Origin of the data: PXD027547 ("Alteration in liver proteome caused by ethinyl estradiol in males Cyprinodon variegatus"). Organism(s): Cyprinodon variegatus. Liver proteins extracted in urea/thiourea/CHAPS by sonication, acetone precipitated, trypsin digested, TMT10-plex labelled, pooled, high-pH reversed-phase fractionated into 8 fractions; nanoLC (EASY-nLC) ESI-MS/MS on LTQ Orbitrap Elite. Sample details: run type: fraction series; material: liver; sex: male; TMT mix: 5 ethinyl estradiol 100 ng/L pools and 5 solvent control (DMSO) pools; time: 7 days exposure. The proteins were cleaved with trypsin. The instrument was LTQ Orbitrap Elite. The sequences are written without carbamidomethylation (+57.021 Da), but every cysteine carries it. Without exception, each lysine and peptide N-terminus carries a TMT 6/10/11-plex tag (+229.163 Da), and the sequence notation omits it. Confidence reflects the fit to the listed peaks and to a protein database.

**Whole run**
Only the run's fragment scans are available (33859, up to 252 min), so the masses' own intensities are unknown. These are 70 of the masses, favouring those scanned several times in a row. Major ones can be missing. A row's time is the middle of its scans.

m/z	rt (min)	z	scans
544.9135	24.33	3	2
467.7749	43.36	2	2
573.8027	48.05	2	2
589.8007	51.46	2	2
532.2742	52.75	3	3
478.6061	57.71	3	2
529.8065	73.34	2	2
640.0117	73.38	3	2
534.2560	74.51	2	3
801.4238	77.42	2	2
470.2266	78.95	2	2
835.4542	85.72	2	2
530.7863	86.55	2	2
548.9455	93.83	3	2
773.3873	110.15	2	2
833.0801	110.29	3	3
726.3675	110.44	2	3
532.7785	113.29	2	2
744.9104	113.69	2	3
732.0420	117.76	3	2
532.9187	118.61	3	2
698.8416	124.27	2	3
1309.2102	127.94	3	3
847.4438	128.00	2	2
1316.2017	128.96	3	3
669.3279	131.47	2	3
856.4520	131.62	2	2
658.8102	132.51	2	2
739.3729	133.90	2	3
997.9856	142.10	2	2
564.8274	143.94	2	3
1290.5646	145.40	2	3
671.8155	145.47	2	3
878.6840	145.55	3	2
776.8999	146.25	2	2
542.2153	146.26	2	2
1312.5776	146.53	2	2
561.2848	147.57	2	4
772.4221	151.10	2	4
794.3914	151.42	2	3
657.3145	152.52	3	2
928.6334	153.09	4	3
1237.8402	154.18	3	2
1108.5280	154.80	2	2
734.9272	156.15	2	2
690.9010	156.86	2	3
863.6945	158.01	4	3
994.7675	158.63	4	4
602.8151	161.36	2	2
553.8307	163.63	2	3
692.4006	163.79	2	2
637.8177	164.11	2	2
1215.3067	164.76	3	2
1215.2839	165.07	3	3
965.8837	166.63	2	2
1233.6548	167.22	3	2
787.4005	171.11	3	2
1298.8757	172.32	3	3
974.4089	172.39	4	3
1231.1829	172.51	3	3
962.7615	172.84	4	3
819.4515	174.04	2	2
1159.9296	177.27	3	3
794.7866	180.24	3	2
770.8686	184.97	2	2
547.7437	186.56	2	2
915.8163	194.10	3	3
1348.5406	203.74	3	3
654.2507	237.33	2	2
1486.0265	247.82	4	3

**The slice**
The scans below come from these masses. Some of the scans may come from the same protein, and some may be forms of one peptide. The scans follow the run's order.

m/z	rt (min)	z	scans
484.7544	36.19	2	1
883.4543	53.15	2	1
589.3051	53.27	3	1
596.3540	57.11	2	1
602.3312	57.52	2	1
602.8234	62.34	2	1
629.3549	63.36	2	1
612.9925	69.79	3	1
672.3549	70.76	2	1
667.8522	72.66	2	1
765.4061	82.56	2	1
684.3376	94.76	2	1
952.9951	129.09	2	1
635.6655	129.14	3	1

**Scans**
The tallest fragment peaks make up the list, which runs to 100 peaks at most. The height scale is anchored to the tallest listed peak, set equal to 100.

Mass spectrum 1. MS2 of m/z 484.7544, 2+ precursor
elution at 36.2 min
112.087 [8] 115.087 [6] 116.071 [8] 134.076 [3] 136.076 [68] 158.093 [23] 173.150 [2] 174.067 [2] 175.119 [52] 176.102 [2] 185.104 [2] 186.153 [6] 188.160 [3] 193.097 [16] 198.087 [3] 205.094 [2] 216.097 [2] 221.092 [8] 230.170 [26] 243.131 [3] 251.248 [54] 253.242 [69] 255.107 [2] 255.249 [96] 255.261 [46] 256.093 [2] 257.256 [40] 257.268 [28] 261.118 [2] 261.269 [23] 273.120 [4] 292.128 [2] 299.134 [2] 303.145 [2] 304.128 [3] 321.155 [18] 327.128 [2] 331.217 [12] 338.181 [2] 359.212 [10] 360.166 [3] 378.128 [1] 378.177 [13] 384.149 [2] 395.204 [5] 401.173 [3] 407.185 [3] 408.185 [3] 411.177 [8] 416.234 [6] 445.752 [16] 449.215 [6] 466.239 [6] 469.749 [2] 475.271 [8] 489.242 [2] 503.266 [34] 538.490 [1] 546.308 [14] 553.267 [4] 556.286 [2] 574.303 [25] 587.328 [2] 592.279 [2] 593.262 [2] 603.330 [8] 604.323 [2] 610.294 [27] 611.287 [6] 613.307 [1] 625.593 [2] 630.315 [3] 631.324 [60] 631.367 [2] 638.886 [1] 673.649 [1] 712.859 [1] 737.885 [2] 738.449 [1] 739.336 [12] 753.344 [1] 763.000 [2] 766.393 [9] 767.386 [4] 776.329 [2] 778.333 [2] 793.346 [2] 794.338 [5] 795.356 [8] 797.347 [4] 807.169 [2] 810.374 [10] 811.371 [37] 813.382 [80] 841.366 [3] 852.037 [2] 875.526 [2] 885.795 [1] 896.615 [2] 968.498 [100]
Peaks accounted for: precursor (968.50), imm Y (136.08), b5 (631.32), y1 (175.12), b3 (503.27), y6 (610.29), intact tag (230.17), b4 (574.30), y1-NH3 (158.09), y2-NH3 (321.16), a4 (546.31), y3-NH3 (378.18), a1 (331.22), b1 (359.21), a3 (475.27), a5 (603.33), imm R-NH3 (112.09), b2 (416.23), y4 (466.24), y4-NH3 (449.22), y3 (395.20), internal GSAG (273.12), y5 (553.27), internal GSA-H2O (198.09), y6-NH3 (593.26), y2 (338.18), internal AGY (292.13), internal GSA (216.10), y6-H2O (592.28)
Best match: EGSAGYR [probable, 90%]
From: Microsomal triglyceride transfer protein (A0A3Q2CVG4)

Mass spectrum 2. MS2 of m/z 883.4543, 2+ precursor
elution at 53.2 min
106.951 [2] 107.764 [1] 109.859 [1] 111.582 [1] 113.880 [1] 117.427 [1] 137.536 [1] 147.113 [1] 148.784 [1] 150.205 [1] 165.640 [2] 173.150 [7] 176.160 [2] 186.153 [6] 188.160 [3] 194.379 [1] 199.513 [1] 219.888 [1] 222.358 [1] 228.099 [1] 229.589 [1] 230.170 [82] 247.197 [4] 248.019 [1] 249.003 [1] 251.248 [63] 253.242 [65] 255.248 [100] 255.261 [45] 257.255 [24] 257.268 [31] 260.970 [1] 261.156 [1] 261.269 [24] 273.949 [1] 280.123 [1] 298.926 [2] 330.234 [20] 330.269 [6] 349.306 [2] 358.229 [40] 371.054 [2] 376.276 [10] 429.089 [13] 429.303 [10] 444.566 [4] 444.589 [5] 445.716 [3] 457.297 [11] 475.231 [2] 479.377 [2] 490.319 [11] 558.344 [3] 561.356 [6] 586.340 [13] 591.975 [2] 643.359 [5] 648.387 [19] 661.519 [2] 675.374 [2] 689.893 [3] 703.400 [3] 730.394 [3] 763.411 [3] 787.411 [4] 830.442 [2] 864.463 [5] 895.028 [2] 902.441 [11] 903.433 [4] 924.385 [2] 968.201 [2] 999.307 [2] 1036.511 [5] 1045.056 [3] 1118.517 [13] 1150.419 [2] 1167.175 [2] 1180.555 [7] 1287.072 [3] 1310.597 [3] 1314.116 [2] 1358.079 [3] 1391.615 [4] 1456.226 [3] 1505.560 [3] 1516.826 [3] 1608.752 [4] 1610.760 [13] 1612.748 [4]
Peaks accounted for: intact tag (230.17), b1 (358.23), a1 (330.23), y4 (648.39), b3 (586.34), b9 (1118.52), b2 (457.30), y2 (490.32), b7 (902.44), y1 (376.28), a2 (429.30), y10 (1180.56), y3 (561.36), b4 (643.36), y6 (864.46), y8 (1036.51), b6 (787.41), a3 (558.34), y5 (763.41), b5 (730.39)
Best match: QVEGSGDTDSANK [confident, 99%]
From: Ran-specific GTPase-activating protein (A0A3Q2GFB6)

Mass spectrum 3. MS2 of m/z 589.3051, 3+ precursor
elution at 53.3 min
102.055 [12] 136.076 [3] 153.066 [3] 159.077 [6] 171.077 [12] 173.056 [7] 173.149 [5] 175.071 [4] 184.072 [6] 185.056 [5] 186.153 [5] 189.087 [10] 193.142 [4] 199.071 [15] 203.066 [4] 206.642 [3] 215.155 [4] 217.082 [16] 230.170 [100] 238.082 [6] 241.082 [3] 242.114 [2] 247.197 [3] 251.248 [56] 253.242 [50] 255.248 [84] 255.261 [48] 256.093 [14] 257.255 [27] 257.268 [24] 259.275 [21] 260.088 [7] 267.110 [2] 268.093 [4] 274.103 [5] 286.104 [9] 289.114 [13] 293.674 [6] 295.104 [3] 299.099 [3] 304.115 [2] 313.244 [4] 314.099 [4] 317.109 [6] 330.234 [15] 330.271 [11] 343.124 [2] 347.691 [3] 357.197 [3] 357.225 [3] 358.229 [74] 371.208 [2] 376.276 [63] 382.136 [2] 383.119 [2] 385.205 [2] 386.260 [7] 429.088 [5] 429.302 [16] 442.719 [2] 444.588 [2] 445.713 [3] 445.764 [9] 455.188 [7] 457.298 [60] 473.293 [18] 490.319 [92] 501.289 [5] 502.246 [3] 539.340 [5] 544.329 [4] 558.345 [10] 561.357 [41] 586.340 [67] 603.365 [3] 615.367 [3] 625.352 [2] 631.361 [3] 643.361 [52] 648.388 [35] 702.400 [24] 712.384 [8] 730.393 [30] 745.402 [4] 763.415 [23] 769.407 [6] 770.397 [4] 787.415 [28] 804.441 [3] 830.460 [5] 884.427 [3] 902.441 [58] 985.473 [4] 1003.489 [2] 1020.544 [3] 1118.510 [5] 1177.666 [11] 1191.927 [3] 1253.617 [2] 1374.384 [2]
The same neutral mass as scan 2, at another charge and at about the same time. Shared peaks include that scan's b6, b7, b9, y1, y2, y3, y4 and y5.
Peaks accounted for: intact tag (230.17), y2 (490.32), b1 (358.23), b3 (586.34), y1 (376.28), b2 (457.30), b7 (902.44), b4 (643.36), y3 (561.36), y4 (648.39), b5 (730.39), b6 (787.42), a5 (702.40), y5 (763.42), y2-NH3 (473.29), a2 (429.30), internal DT (217.08), internal DT-H2O (199.07), a1 (330.23), internal EGS-H2O (256.09), imm E (102.06), internal DT-CO (189.09), a3 (558.35), internal TDS-H2O (286.10), b5-H2O (712.38), internal SGD (260.09), internal GD (173.06), b6-H2O (769.41), internal GSGD (317.11), internal SA (159.08), internal EGS (274.10), b9 (1118.51), internal DS-H2O (185.06), internal DS (203.07), internal DS-CO (175.07), b8-H2O (985.47), y3-NH3 (544.33), y5-H2O (745.40), b7-H2O (884.43), y4-NH3 (631.36), a4 (615.37), internal TDS (304.12), b4-H2O (625.35), b8 (1003.49)
Best match: QVEGSGDTDSANK [confident, 99%]
From: Ran-specific GTPase-activating protein (A0A3Q2GFB6)

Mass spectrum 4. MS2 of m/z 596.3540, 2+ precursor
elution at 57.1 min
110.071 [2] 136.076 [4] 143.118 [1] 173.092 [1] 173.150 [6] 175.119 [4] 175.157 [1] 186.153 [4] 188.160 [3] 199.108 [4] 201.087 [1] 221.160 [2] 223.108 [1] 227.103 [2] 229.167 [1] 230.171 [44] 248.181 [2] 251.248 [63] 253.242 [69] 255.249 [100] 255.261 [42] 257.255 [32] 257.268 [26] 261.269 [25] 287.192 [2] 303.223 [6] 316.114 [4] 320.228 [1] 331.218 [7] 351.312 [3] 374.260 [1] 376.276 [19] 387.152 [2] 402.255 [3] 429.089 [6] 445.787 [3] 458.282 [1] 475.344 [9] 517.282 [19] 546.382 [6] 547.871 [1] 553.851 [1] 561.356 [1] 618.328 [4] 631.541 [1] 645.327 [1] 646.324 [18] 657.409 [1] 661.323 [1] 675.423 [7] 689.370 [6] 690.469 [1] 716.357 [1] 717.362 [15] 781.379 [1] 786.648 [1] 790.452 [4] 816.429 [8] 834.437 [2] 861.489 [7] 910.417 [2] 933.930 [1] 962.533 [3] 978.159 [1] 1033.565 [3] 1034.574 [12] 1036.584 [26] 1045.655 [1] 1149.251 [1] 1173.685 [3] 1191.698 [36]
Peaks accounted for: intact tag (230.17), precursor (1191.70), b3 (517.28), y1 (376.28), b4 (646.32), b5 (717.36), y2 (475.34), b6 (816.43), b1 (331.22), y4 (675.42), y6 (861.49), a1 (303.22), y3 (546.38), a5 (689.37), y5 (790.45), a4 (618.33), b2 (402.26), y4-H2O (657.41), a2 (374.26)
Best match: TADEAVK [confident, 99%]
From: Propionyl-CoA carboxylase alpha chain, mitochondrial (A0A3Q2E016)

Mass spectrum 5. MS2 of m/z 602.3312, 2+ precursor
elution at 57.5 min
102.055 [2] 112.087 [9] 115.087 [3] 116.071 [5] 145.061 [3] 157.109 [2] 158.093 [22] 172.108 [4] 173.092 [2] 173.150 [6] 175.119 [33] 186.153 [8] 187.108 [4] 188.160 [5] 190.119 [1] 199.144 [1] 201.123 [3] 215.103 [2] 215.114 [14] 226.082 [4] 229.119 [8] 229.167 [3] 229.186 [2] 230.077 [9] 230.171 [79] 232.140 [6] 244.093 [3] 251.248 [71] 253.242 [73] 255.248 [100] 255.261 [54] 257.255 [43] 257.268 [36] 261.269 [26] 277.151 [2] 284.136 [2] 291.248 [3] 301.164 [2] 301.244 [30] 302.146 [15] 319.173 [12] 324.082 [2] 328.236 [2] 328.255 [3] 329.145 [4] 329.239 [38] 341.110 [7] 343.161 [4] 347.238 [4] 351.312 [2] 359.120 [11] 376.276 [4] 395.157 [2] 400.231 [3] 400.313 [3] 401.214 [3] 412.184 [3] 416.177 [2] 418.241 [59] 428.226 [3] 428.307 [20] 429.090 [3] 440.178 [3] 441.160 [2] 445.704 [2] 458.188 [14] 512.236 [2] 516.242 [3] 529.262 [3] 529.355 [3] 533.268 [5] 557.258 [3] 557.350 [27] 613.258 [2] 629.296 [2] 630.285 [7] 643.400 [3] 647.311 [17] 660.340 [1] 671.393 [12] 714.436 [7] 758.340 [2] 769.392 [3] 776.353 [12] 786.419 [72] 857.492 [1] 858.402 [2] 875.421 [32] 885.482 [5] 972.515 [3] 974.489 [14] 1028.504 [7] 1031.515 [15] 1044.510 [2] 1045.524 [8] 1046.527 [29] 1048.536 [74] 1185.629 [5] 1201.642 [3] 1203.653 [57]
Peaks accounted for: intact tag (230.17), b5 (786.42), y4 (418.24), precursor (1203.65), b1 (329.24), y1 (175.12), y8 (875.42), a1 (301.24), b3 (557.35), y1-NH3 (158.09), b2 (428.31), y6 (647.31), y3-NH3 (302.15), y2-NH3 (215.11), internal VEND (458.19), b4 (671.39), y7 (776.35), y3 (319.17), internal END (359.12), imm R-NH3 (112.09), y6-NH3 (630.29), internal END-H2O (341.11), y2 (232.14), b6 (885.48), y5 (533.27), internal NDV (329.15), internal VEN (343.16), a2 (400.31), y5-NH3 (516.24), y4-H2O (400.23), y4-NH3 (401.21), b5-NH3 (769.39), a3 (529.36), a4 (643.40), b7 (972.52), imm E (102.06), y8-NH3 (858.40), y1-H2O (157.11), internal NDVS (416.18), y6-H2O (629.30), y3-H2O (301.16), y7-H2O (758.34), a6 (857.49)
Best match: VVENDVSGR [confident, 99%]
From: Microsomal triglyceride transfer protein (A0A3Q2CVG4)

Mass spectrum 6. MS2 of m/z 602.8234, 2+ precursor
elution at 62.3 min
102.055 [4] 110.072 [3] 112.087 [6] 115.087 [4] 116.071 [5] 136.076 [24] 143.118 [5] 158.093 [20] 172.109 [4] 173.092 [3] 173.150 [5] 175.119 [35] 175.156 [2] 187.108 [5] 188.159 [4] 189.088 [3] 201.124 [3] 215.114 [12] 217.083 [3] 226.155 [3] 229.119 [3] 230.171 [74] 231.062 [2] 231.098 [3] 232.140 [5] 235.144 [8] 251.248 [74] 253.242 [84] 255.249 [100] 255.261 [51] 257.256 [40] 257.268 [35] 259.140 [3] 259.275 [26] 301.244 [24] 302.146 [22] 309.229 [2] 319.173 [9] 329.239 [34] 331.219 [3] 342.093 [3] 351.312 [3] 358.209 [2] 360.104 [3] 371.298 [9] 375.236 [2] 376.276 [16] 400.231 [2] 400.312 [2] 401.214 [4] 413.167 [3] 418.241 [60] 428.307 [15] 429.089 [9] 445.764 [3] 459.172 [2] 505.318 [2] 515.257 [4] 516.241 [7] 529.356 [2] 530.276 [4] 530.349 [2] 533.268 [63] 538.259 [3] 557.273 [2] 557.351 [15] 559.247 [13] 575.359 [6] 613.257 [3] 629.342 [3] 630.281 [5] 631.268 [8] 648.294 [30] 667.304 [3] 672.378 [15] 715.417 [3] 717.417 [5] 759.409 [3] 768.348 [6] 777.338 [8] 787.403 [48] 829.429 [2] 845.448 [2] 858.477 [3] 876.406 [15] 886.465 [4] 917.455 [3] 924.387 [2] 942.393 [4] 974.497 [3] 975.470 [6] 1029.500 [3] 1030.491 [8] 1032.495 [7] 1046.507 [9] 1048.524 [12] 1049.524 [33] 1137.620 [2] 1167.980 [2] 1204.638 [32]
Compared with scan 5, the neutral mass is about 0.98 Da heavier. Shared peaks include scan 5's b1, b2, b3, y1, y2, y3, y4 and y5. Shifted by that mass: scan 5's b4 to 672.38, b5 to 787.40, b6 to 886.47, y6 to 648.29, y7 to 777.34.
Peaks accounted for: intact tag (230.17), y5 (533.27), y4 (418.24), b5 (787.40), y1 (175.12), b1 (329.24), precursor (1204.64), y6 (648.29), a1 (301.24), y3-NH3 (302.15), y1-NH3 (158.09), b4 (672.38), b2 (428.31), b3 (557.35), y8 (876.41), y2-NH3 (215.11), y3 (319.17), y6-NH3 (631.27), y7 (777.34), y5-NH3 (516.24), imm R-NH3 (112.09), y2 (232.14), y6-H2O (630.28), b6 (886.47), imm E (102.06), y4-NH3 (401.21), y5-H2O (515.26), internal EN[+0.9840]D-H2O (342.09), internal EN[+0.9840]D (360.10), a6 (858.48), a5 (759.41), a2 (400.31), internal VEN[+0.9840]D (459.17), a3 (529.36), y4-H2O (400.23)
Best match: VVEN[+0.9840]DVSGR [confident, 99%]
From: Microsomal triglyceride transfer protein (A0A3Q2CVG4)

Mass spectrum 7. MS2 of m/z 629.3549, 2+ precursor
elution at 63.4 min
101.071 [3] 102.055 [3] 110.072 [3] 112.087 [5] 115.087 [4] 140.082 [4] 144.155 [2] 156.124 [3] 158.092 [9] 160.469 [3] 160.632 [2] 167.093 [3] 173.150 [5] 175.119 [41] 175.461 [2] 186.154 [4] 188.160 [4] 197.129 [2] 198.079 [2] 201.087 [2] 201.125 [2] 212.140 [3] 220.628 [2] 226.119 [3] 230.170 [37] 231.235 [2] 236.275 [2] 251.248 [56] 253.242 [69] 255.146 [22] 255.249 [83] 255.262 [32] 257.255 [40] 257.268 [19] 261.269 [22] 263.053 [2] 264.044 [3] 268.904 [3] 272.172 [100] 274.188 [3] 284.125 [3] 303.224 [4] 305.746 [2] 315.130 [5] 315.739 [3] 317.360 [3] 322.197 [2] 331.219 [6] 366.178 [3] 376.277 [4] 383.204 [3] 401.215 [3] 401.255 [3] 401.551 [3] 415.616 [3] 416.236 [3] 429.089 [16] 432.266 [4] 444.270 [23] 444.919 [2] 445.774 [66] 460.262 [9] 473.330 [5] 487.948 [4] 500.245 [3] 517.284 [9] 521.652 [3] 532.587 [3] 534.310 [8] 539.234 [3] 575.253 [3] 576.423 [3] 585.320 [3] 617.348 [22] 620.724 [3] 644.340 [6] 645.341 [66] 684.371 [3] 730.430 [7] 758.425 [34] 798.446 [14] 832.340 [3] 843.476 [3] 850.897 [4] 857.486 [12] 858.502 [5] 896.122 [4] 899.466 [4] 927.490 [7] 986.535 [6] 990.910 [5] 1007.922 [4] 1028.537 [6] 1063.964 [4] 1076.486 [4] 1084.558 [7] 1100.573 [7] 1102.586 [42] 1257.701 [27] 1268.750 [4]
Peaks accounted for: y2 (272.17), b4 (645.34), y1 (175.12), intact tag (230.17), b5 (758.43), precursor (1257.70), y2-NH3 (255.15), a4 (617.35), y7 (798.45), b6 (857.49), b2 (460.26), b3 (517.28), y1-NH3 (158.09), a5 (730.43), y8 (927.49), b1 (331.22), b7 (986.54), imm R-NH3 (112.09), internal EGQ (315.13), a1 (303.22), a2 (432.27), imm E (102.06), y3-H2O (383.20), y3 (401.22), imm Q (101.07)
Best match: TEGQIVEPR [confident, 99%]
From: Inosine triphosphate pyrophosphatase (ITPA, A0A3Q2CCM0)

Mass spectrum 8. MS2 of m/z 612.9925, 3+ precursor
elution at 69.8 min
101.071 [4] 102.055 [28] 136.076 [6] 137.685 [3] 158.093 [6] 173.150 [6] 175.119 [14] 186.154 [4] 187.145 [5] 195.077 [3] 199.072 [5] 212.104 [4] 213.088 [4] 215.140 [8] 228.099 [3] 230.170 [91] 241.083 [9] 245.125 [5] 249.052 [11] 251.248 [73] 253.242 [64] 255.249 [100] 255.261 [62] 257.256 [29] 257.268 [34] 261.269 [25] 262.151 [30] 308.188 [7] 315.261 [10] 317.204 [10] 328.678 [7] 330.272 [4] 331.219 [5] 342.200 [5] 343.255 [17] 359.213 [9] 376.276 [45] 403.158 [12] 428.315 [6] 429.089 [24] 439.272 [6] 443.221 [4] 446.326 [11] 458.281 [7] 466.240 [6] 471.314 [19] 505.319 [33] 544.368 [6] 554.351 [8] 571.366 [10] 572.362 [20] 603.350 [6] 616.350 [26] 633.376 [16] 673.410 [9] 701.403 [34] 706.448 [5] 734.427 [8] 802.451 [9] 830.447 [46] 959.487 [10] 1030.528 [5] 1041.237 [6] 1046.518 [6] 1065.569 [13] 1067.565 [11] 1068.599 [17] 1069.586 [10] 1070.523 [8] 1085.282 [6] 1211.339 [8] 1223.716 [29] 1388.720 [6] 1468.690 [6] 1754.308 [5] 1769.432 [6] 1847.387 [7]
Peaks accounted for: intact tag (230.17), b5 (830.45), y1 (376.28), b4 (701.40), y2 (505.32), imm E (102.06), y3-NH3 (616.35), b3 (572.36), b2 (471.31), b1 (343.26), y3 (633.38), b6 (959.49), a1 (315.26), a5 (802.45), a4 (673.41), y4 (734.43), b3-H2O (554.35), y3-H2O^2 (308.19), a3 (544.37), b7 (1046.52), imm Q (101.07)
Best match: LQTEEESGTQEK [confident, 99%]
From: Factor XIIa inhibitor-like (A0A3Q2CRW5)

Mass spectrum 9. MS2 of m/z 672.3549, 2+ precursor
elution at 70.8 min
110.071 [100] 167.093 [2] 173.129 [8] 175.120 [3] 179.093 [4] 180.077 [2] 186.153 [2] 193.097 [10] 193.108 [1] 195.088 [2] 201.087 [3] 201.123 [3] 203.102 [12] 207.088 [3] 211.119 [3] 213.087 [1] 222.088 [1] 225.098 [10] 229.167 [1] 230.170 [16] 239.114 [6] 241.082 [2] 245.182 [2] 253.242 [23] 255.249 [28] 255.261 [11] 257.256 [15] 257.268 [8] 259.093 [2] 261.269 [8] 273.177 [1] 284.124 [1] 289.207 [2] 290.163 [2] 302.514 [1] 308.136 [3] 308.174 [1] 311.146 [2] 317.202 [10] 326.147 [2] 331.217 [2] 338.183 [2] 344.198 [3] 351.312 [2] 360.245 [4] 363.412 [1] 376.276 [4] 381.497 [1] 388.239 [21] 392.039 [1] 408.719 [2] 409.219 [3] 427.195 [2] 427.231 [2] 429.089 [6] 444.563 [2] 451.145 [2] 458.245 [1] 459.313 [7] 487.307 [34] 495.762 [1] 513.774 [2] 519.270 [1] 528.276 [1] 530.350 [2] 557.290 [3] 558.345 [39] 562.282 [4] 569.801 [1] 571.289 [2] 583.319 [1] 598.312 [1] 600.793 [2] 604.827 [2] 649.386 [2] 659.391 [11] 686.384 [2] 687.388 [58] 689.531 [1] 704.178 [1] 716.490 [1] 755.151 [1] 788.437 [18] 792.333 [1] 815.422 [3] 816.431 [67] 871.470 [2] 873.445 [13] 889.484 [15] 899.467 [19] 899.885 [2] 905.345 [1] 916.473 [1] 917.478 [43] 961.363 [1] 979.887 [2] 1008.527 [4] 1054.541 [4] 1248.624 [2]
Peaks accounted for: imm H (110.07), b6 (816.43), b5 (687.39), b7 (917.48), b4 (558.35), b3 (487.31), b2 (388.24), b7-H2O (899.47), a6 (788.44), intact tag (230.17), a7 (889.48), a5 (659.39), internal HS (225.10), b1 (317.20), internal SL-CO (173.13), a3 (459.31), internal TH (239.11), b8 (1054.54), b9-H2O^2 (562.28), a2 (360.25), internal SL (201.12), internal THS-H2O (308.14), internal HS-H2O (207.09), internal TH-CO (211.12), y4-H2O (409.22), internal AE (201.09), b9^2 (571.29), internal THS (326.15), a4 (530.35), a1 (289.21), y4 (427.23), internal EE (259.09), internal HSL (338.18), internal EE-H2O (241.08), y5 (528.28)
Best match: SAVAEETHSLA [confident, 99%]
From: Microsomal triglyceride transfer protein (A0A3Q2CVG4)

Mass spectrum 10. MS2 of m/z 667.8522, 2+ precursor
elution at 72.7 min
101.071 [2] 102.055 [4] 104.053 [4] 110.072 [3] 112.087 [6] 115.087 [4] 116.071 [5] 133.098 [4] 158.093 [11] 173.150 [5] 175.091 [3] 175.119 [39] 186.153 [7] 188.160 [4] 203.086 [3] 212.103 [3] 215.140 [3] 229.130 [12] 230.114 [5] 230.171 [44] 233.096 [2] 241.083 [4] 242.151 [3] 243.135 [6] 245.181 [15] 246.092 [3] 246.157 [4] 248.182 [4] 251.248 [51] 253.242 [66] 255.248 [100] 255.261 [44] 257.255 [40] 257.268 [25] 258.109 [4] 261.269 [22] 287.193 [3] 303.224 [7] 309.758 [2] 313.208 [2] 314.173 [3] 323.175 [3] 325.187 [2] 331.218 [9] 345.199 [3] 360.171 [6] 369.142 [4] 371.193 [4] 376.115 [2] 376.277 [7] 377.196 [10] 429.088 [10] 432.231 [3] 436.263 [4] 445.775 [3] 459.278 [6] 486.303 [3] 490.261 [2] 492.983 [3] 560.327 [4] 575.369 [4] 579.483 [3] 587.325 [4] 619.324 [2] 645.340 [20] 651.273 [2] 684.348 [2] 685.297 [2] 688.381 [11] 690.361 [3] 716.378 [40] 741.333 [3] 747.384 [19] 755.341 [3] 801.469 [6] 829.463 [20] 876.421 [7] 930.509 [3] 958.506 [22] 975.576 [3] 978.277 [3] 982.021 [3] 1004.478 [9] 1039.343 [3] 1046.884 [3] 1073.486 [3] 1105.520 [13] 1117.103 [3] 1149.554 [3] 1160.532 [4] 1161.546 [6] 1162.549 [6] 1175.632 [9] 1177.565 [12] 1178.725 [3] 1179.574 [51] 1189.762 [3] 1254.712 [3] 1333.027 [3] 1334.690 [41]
Peaks accounted for: intact tag (230.17), precursor (1334.69), b5 (716.38), y1 (175.12), b7 (958.51), b6 (829.46), b4 (645.34), y7 (747.38), y2-NH3 (229.13), a5 (688.38), y1-NH3 (158.09), y3 (377.20), y9 (1004.48), b1 (331.22), y8 (876.42), a1 (303.22), imm R-NH3 (112.09), y3-NH3 (360.17), b2 (459.28), a6 (801.47), internal EGA (258.11), internal EGAL (371.19), imm E (102.06), y2 (246.16), imm M (104.05), a3 (560.33), a7 (930.51), internal ALE (314.17), y6 (690.36), internal GAL (242.15), imm Q (101.07), y5 (619.32)
Best match: TQEGALEMAR [confident, 99%]
From: MYG1 exonuclease (A0A3Q2CRR2)

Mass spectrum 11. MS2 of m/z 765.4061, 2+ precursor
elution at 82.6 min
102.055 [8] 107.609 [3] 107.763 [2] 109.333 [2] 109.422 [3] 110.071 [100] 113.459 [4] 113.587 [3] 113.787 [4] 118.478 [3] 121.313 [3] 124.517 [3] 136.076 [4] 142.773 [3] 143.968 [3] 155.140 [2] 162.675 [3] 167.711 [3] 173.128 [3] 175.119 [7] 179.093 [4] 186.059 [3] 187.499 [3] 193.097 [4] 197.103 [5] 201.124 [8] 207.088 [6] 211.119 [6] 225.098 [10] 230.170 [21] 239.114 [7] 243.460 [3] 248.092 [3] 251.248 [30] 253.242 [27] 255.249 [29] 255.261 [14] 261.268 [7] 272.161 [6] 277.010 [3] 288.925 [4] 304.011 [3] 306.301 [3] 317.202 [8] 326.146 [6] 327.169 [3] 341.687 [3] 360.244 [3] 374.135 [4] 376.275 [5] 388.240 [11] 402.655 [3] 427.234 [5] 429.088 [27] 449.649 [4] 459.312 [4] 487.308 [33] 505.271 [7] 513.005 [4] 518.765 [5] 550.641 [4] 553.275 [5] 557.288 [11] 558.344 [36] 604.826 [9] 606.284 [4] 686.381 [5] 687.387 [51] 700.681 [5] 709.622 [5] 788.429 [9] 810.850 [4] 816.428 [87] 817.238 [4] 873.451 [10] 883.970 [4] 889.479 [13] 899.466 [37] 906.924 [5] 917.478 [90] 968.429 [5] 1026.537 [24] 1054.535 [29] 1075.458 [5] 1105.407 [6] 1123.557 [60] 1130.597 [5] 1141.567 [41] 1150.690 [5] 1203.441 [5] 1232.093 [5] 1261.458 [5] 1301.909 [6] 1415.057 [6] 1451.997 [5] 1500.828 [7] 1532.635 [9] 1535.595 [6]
Compared with scan 9, this peptide measures about 186.10 Da heavier. Shared peaks include scan 9's b1, b2, b3, b4, b5, b6, b7 and b8.
Peaks accounted for: imm H (110.07), b7 (917.48), b6 (816.43), b9-H2O (1123.56), b5 (687.39), b9 (1141.57), b7-H2O (899.47), b4 (558.34), b3 (487.31), b8 (1054.54), a8 (1026.54), intact tag (230.17), a7 (889.48), b2 (388.24), internal HS (225.10), a6 (788.43), imm E (102.06), internal SL (201.12), b1 (317.20), internal TH (239.11), internal TH-CO (211.12), internal THS (326.15), internal SLA (272.16), internal HS-H2O (207.09), internal HS-CO (197.10), b8-H2O^2 (518.77), a3 (459.31), internal SL-CO (173.13), a2 (360.24)
Best match: SAVAEETHSLAVS [confident, 99%]
From: Microsomal triglyceride transfer protein (A0A3Q2CVG4)

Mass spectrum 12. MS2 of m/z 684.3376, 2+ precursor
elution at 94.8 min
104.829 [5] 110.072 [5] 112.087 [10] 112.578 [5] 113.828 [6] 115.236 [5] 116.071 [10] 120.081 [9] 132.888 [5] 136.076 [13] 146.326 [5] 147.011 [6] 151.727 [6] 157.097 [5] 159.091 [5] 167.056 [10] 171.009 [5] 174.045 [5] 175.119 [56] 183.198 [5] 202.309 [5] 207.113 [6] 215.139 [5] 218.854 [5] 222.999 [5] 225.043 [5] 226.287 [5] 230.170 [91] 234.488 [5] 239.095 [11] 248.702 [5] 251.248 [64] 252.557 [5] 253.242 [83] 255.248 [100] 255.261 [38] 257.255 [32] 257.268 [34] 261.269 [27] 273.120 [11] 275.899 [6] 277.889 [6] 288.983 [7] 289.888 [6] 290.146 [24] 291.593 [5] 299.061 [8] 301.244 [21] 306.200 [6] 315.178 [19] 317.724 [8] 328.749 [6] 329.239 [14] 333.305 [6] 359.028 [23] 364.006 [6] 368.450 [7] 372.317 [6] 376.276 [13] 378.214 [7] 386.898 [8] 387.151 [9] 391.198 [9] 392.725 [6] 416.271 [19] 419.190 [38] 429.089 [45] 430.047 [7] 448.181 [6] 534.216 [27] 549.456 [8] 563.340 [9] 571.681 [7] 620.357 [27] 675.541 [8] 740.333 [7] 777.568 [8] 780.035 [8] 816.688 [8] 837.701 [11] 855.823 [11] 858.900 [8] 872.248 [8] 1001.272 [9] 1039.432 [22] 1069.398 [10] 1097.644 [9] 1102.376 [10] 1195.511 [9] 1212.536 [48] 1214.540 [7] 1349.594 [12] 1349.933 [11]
Peaks accounted for: intact tag (230.17), y1 (175.12), y3 (419.19), b4 (620.36), y4 (534.22), y2 (290.15), y9 (1039.43), a1 (301.24), b2 (416.27), b1 (329.24), y2-NH3 (273.12), imm R-NH3 (112.09), internal GVDD (387.15), internal SFGV (391.20), imm F (120.08), b3 (563.34)
Best match: VSFGVDDEDR [confident, 99%]
From: MICOS complex subunit mic25a-like (A0A3Q2CT11)

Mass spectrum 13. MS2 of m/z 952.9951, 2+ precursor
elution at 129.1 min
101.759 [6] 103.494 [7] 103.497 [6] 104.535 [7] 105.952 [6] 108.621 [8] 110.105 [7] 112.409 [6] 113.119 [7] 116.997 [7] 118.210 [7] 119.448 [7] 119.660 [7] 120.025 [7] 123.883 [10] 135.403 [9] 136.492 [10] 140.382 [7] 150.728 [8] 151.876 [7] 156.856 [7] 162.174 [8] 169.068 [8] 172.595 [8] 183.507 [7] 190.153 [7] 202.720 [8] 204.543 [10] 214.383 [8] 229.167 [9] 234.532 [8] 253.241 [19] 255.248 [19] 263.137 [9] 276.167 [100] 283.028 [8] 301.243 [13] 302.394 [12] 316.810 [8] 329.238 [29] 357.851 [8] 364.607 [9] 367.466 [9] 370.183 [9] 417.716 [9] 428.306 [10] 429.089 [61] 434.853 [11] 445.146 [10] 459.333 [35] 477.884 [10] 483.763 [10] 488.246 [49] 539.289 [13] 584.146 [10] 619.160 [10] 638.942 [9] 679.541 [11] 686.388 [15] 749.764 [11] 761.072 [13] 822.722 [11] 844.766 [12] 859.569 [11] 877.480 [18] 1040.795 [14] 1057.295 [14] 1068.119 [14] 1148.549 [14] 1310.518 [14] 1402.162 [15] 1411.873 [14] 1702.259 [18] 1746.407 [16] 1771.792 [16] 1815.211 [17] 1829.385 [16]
Peaks accounted for: y2 (276.17), y4 (488.25), b1 (329.24), b4 (686.39), y10 (1148.55), a1 (301.24), b2 (428.31)
Best match: VVEEAPSTFLDPDTR [probable, 90%]
From: Propionyl-CoA carboxylase alpha chain, mitochondrial (A0A3Q2E016)

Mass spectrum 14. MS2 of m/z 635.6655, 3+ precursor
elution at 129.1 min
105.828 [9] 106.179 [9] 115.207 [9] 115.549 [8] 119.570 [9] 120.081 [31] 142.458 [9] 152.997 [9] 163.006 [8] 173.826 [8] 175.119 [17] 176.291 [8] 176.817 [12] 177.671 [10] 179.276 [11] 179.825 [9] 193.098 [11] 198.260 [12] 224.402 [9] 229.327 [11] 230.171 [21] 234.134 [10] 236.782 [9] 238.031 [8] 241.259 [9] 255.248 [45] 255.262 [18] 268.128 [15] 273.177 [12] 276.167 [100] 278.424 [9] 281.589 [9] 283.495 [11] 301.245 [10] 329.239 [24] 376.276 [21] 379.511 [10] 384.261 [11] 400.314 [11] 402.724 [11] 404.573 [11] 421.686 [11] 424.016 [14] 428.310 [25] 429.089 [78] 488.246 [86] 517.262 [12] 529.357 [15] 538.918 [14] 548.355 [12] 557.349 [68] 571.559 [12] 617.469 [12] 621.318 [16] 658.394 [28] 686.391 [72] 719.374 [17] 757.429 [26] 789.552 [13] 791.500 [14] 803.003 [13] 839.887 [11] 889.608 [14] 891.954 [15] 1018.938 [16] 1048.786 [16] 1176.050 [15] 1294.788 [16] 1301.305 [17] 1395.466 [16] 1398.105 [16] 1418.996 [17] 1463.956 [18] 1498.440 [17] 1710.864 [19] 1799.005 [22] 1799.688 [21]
Same neutral mass as scan 13, at another charge and at about the same time. Recurring here: scan 13's b1, b2, b4, y2 and y4.
Peaks accounted for: y2 (276.17), y4 (488.25), b4 (686.39), b3 (557.35), imm F (120.08), a4 (658.39), b5 (757.43), b2 (428.31), b1 (329.24), intact tag (230.17), y1 (175.12), a3 (529.36), a2 (400.31), a1 (301.25)
Best match: VVEEAPSTFLDPDTR [confident, 99%]
From: Propionyl-CoA carboxylase alpha chain, mitochondrial (A0A3Q2E016)

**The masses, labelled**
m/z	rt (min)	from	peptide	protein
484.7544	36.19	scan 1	EGSAGYR	Microsomal triglyceride transfer protein (A0A3Q2CVG4)
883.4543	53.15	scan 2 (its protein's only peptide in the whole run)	QVEGSGDTDSANK	Ran-specific GTPase-activating protein (A0A3Q2GFB6) (rests on one peptide)
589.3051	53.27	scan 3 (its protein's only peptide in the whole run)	QVEGSGDTDSANK	Ran-specific GTPase-activating protein (A0A3Q2GFB6) (rests on one peptide)
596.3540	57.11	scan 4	TADEAVK	Propionyl-CoA carboxylase alpha chain, mitochondrial (A0A3Q2E016)
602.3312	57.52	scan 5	VVENDVSGR	Microsomal triglyceride transfer protein (A0A3Q2CVG4)
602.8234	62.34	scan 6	VVEN[+0.9840]DVSGR	Microsomal triglyceride transfer protein (A0A3Q2CVG4)
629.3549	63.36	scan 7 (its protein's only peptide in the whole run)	TEGQIVEPR	ITPA (rests on one peptide)
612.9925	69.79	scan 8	LQTEEESGTQEK	Factor XIIa inhibitor-like (A0A3Q2CRW5)
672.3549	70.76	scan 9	SAVAEETHSLA	Microsomal triglyceride transfer protein (A0A3Q2CVG4)
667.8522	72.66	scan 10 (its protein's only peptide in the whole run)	TQEGALEMAR	MYG1 exonuclease (A0A3Q2CRR2) (rests on one peptide)
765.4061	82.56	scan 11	SAVAEETHSLAVS	Microsomal triglyceride transfer protein (A0A3Q2CVG4)
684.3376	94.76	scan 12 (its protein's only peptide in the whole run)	VSFGVDDEDR	MICOS complex subunit mic25a-like (A0A3Q2CT11) (rests on one peptide)
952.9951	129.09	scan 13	VVEEAPSTFLDPDTR	Propionyl-CoA carboxylase alpha chain, mitochondrial (A0A3Q2E016)
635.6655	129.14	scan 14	VVEEAPSTFLDPDTR	Propionyl-CoA carboxylase alpha chain, mitochondrial (A0A3Q2E016)

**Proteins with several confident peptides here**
- Scans 1, 5, 6, 9 and 11: 4 peptides of Microsomal triglyceride transfer protein (A0A3Q2CVG4). These scans cover residues 55-61, 168-176 and 232-244 of its 889 residues.
- Scans 4, 13 and 14: 2 peptides of Propionyl-CoA carboxylase alpha chain, mitochondrial (A0A3Q2E016). These scans cover residues 97-103 and 195-209 of its 624 residues.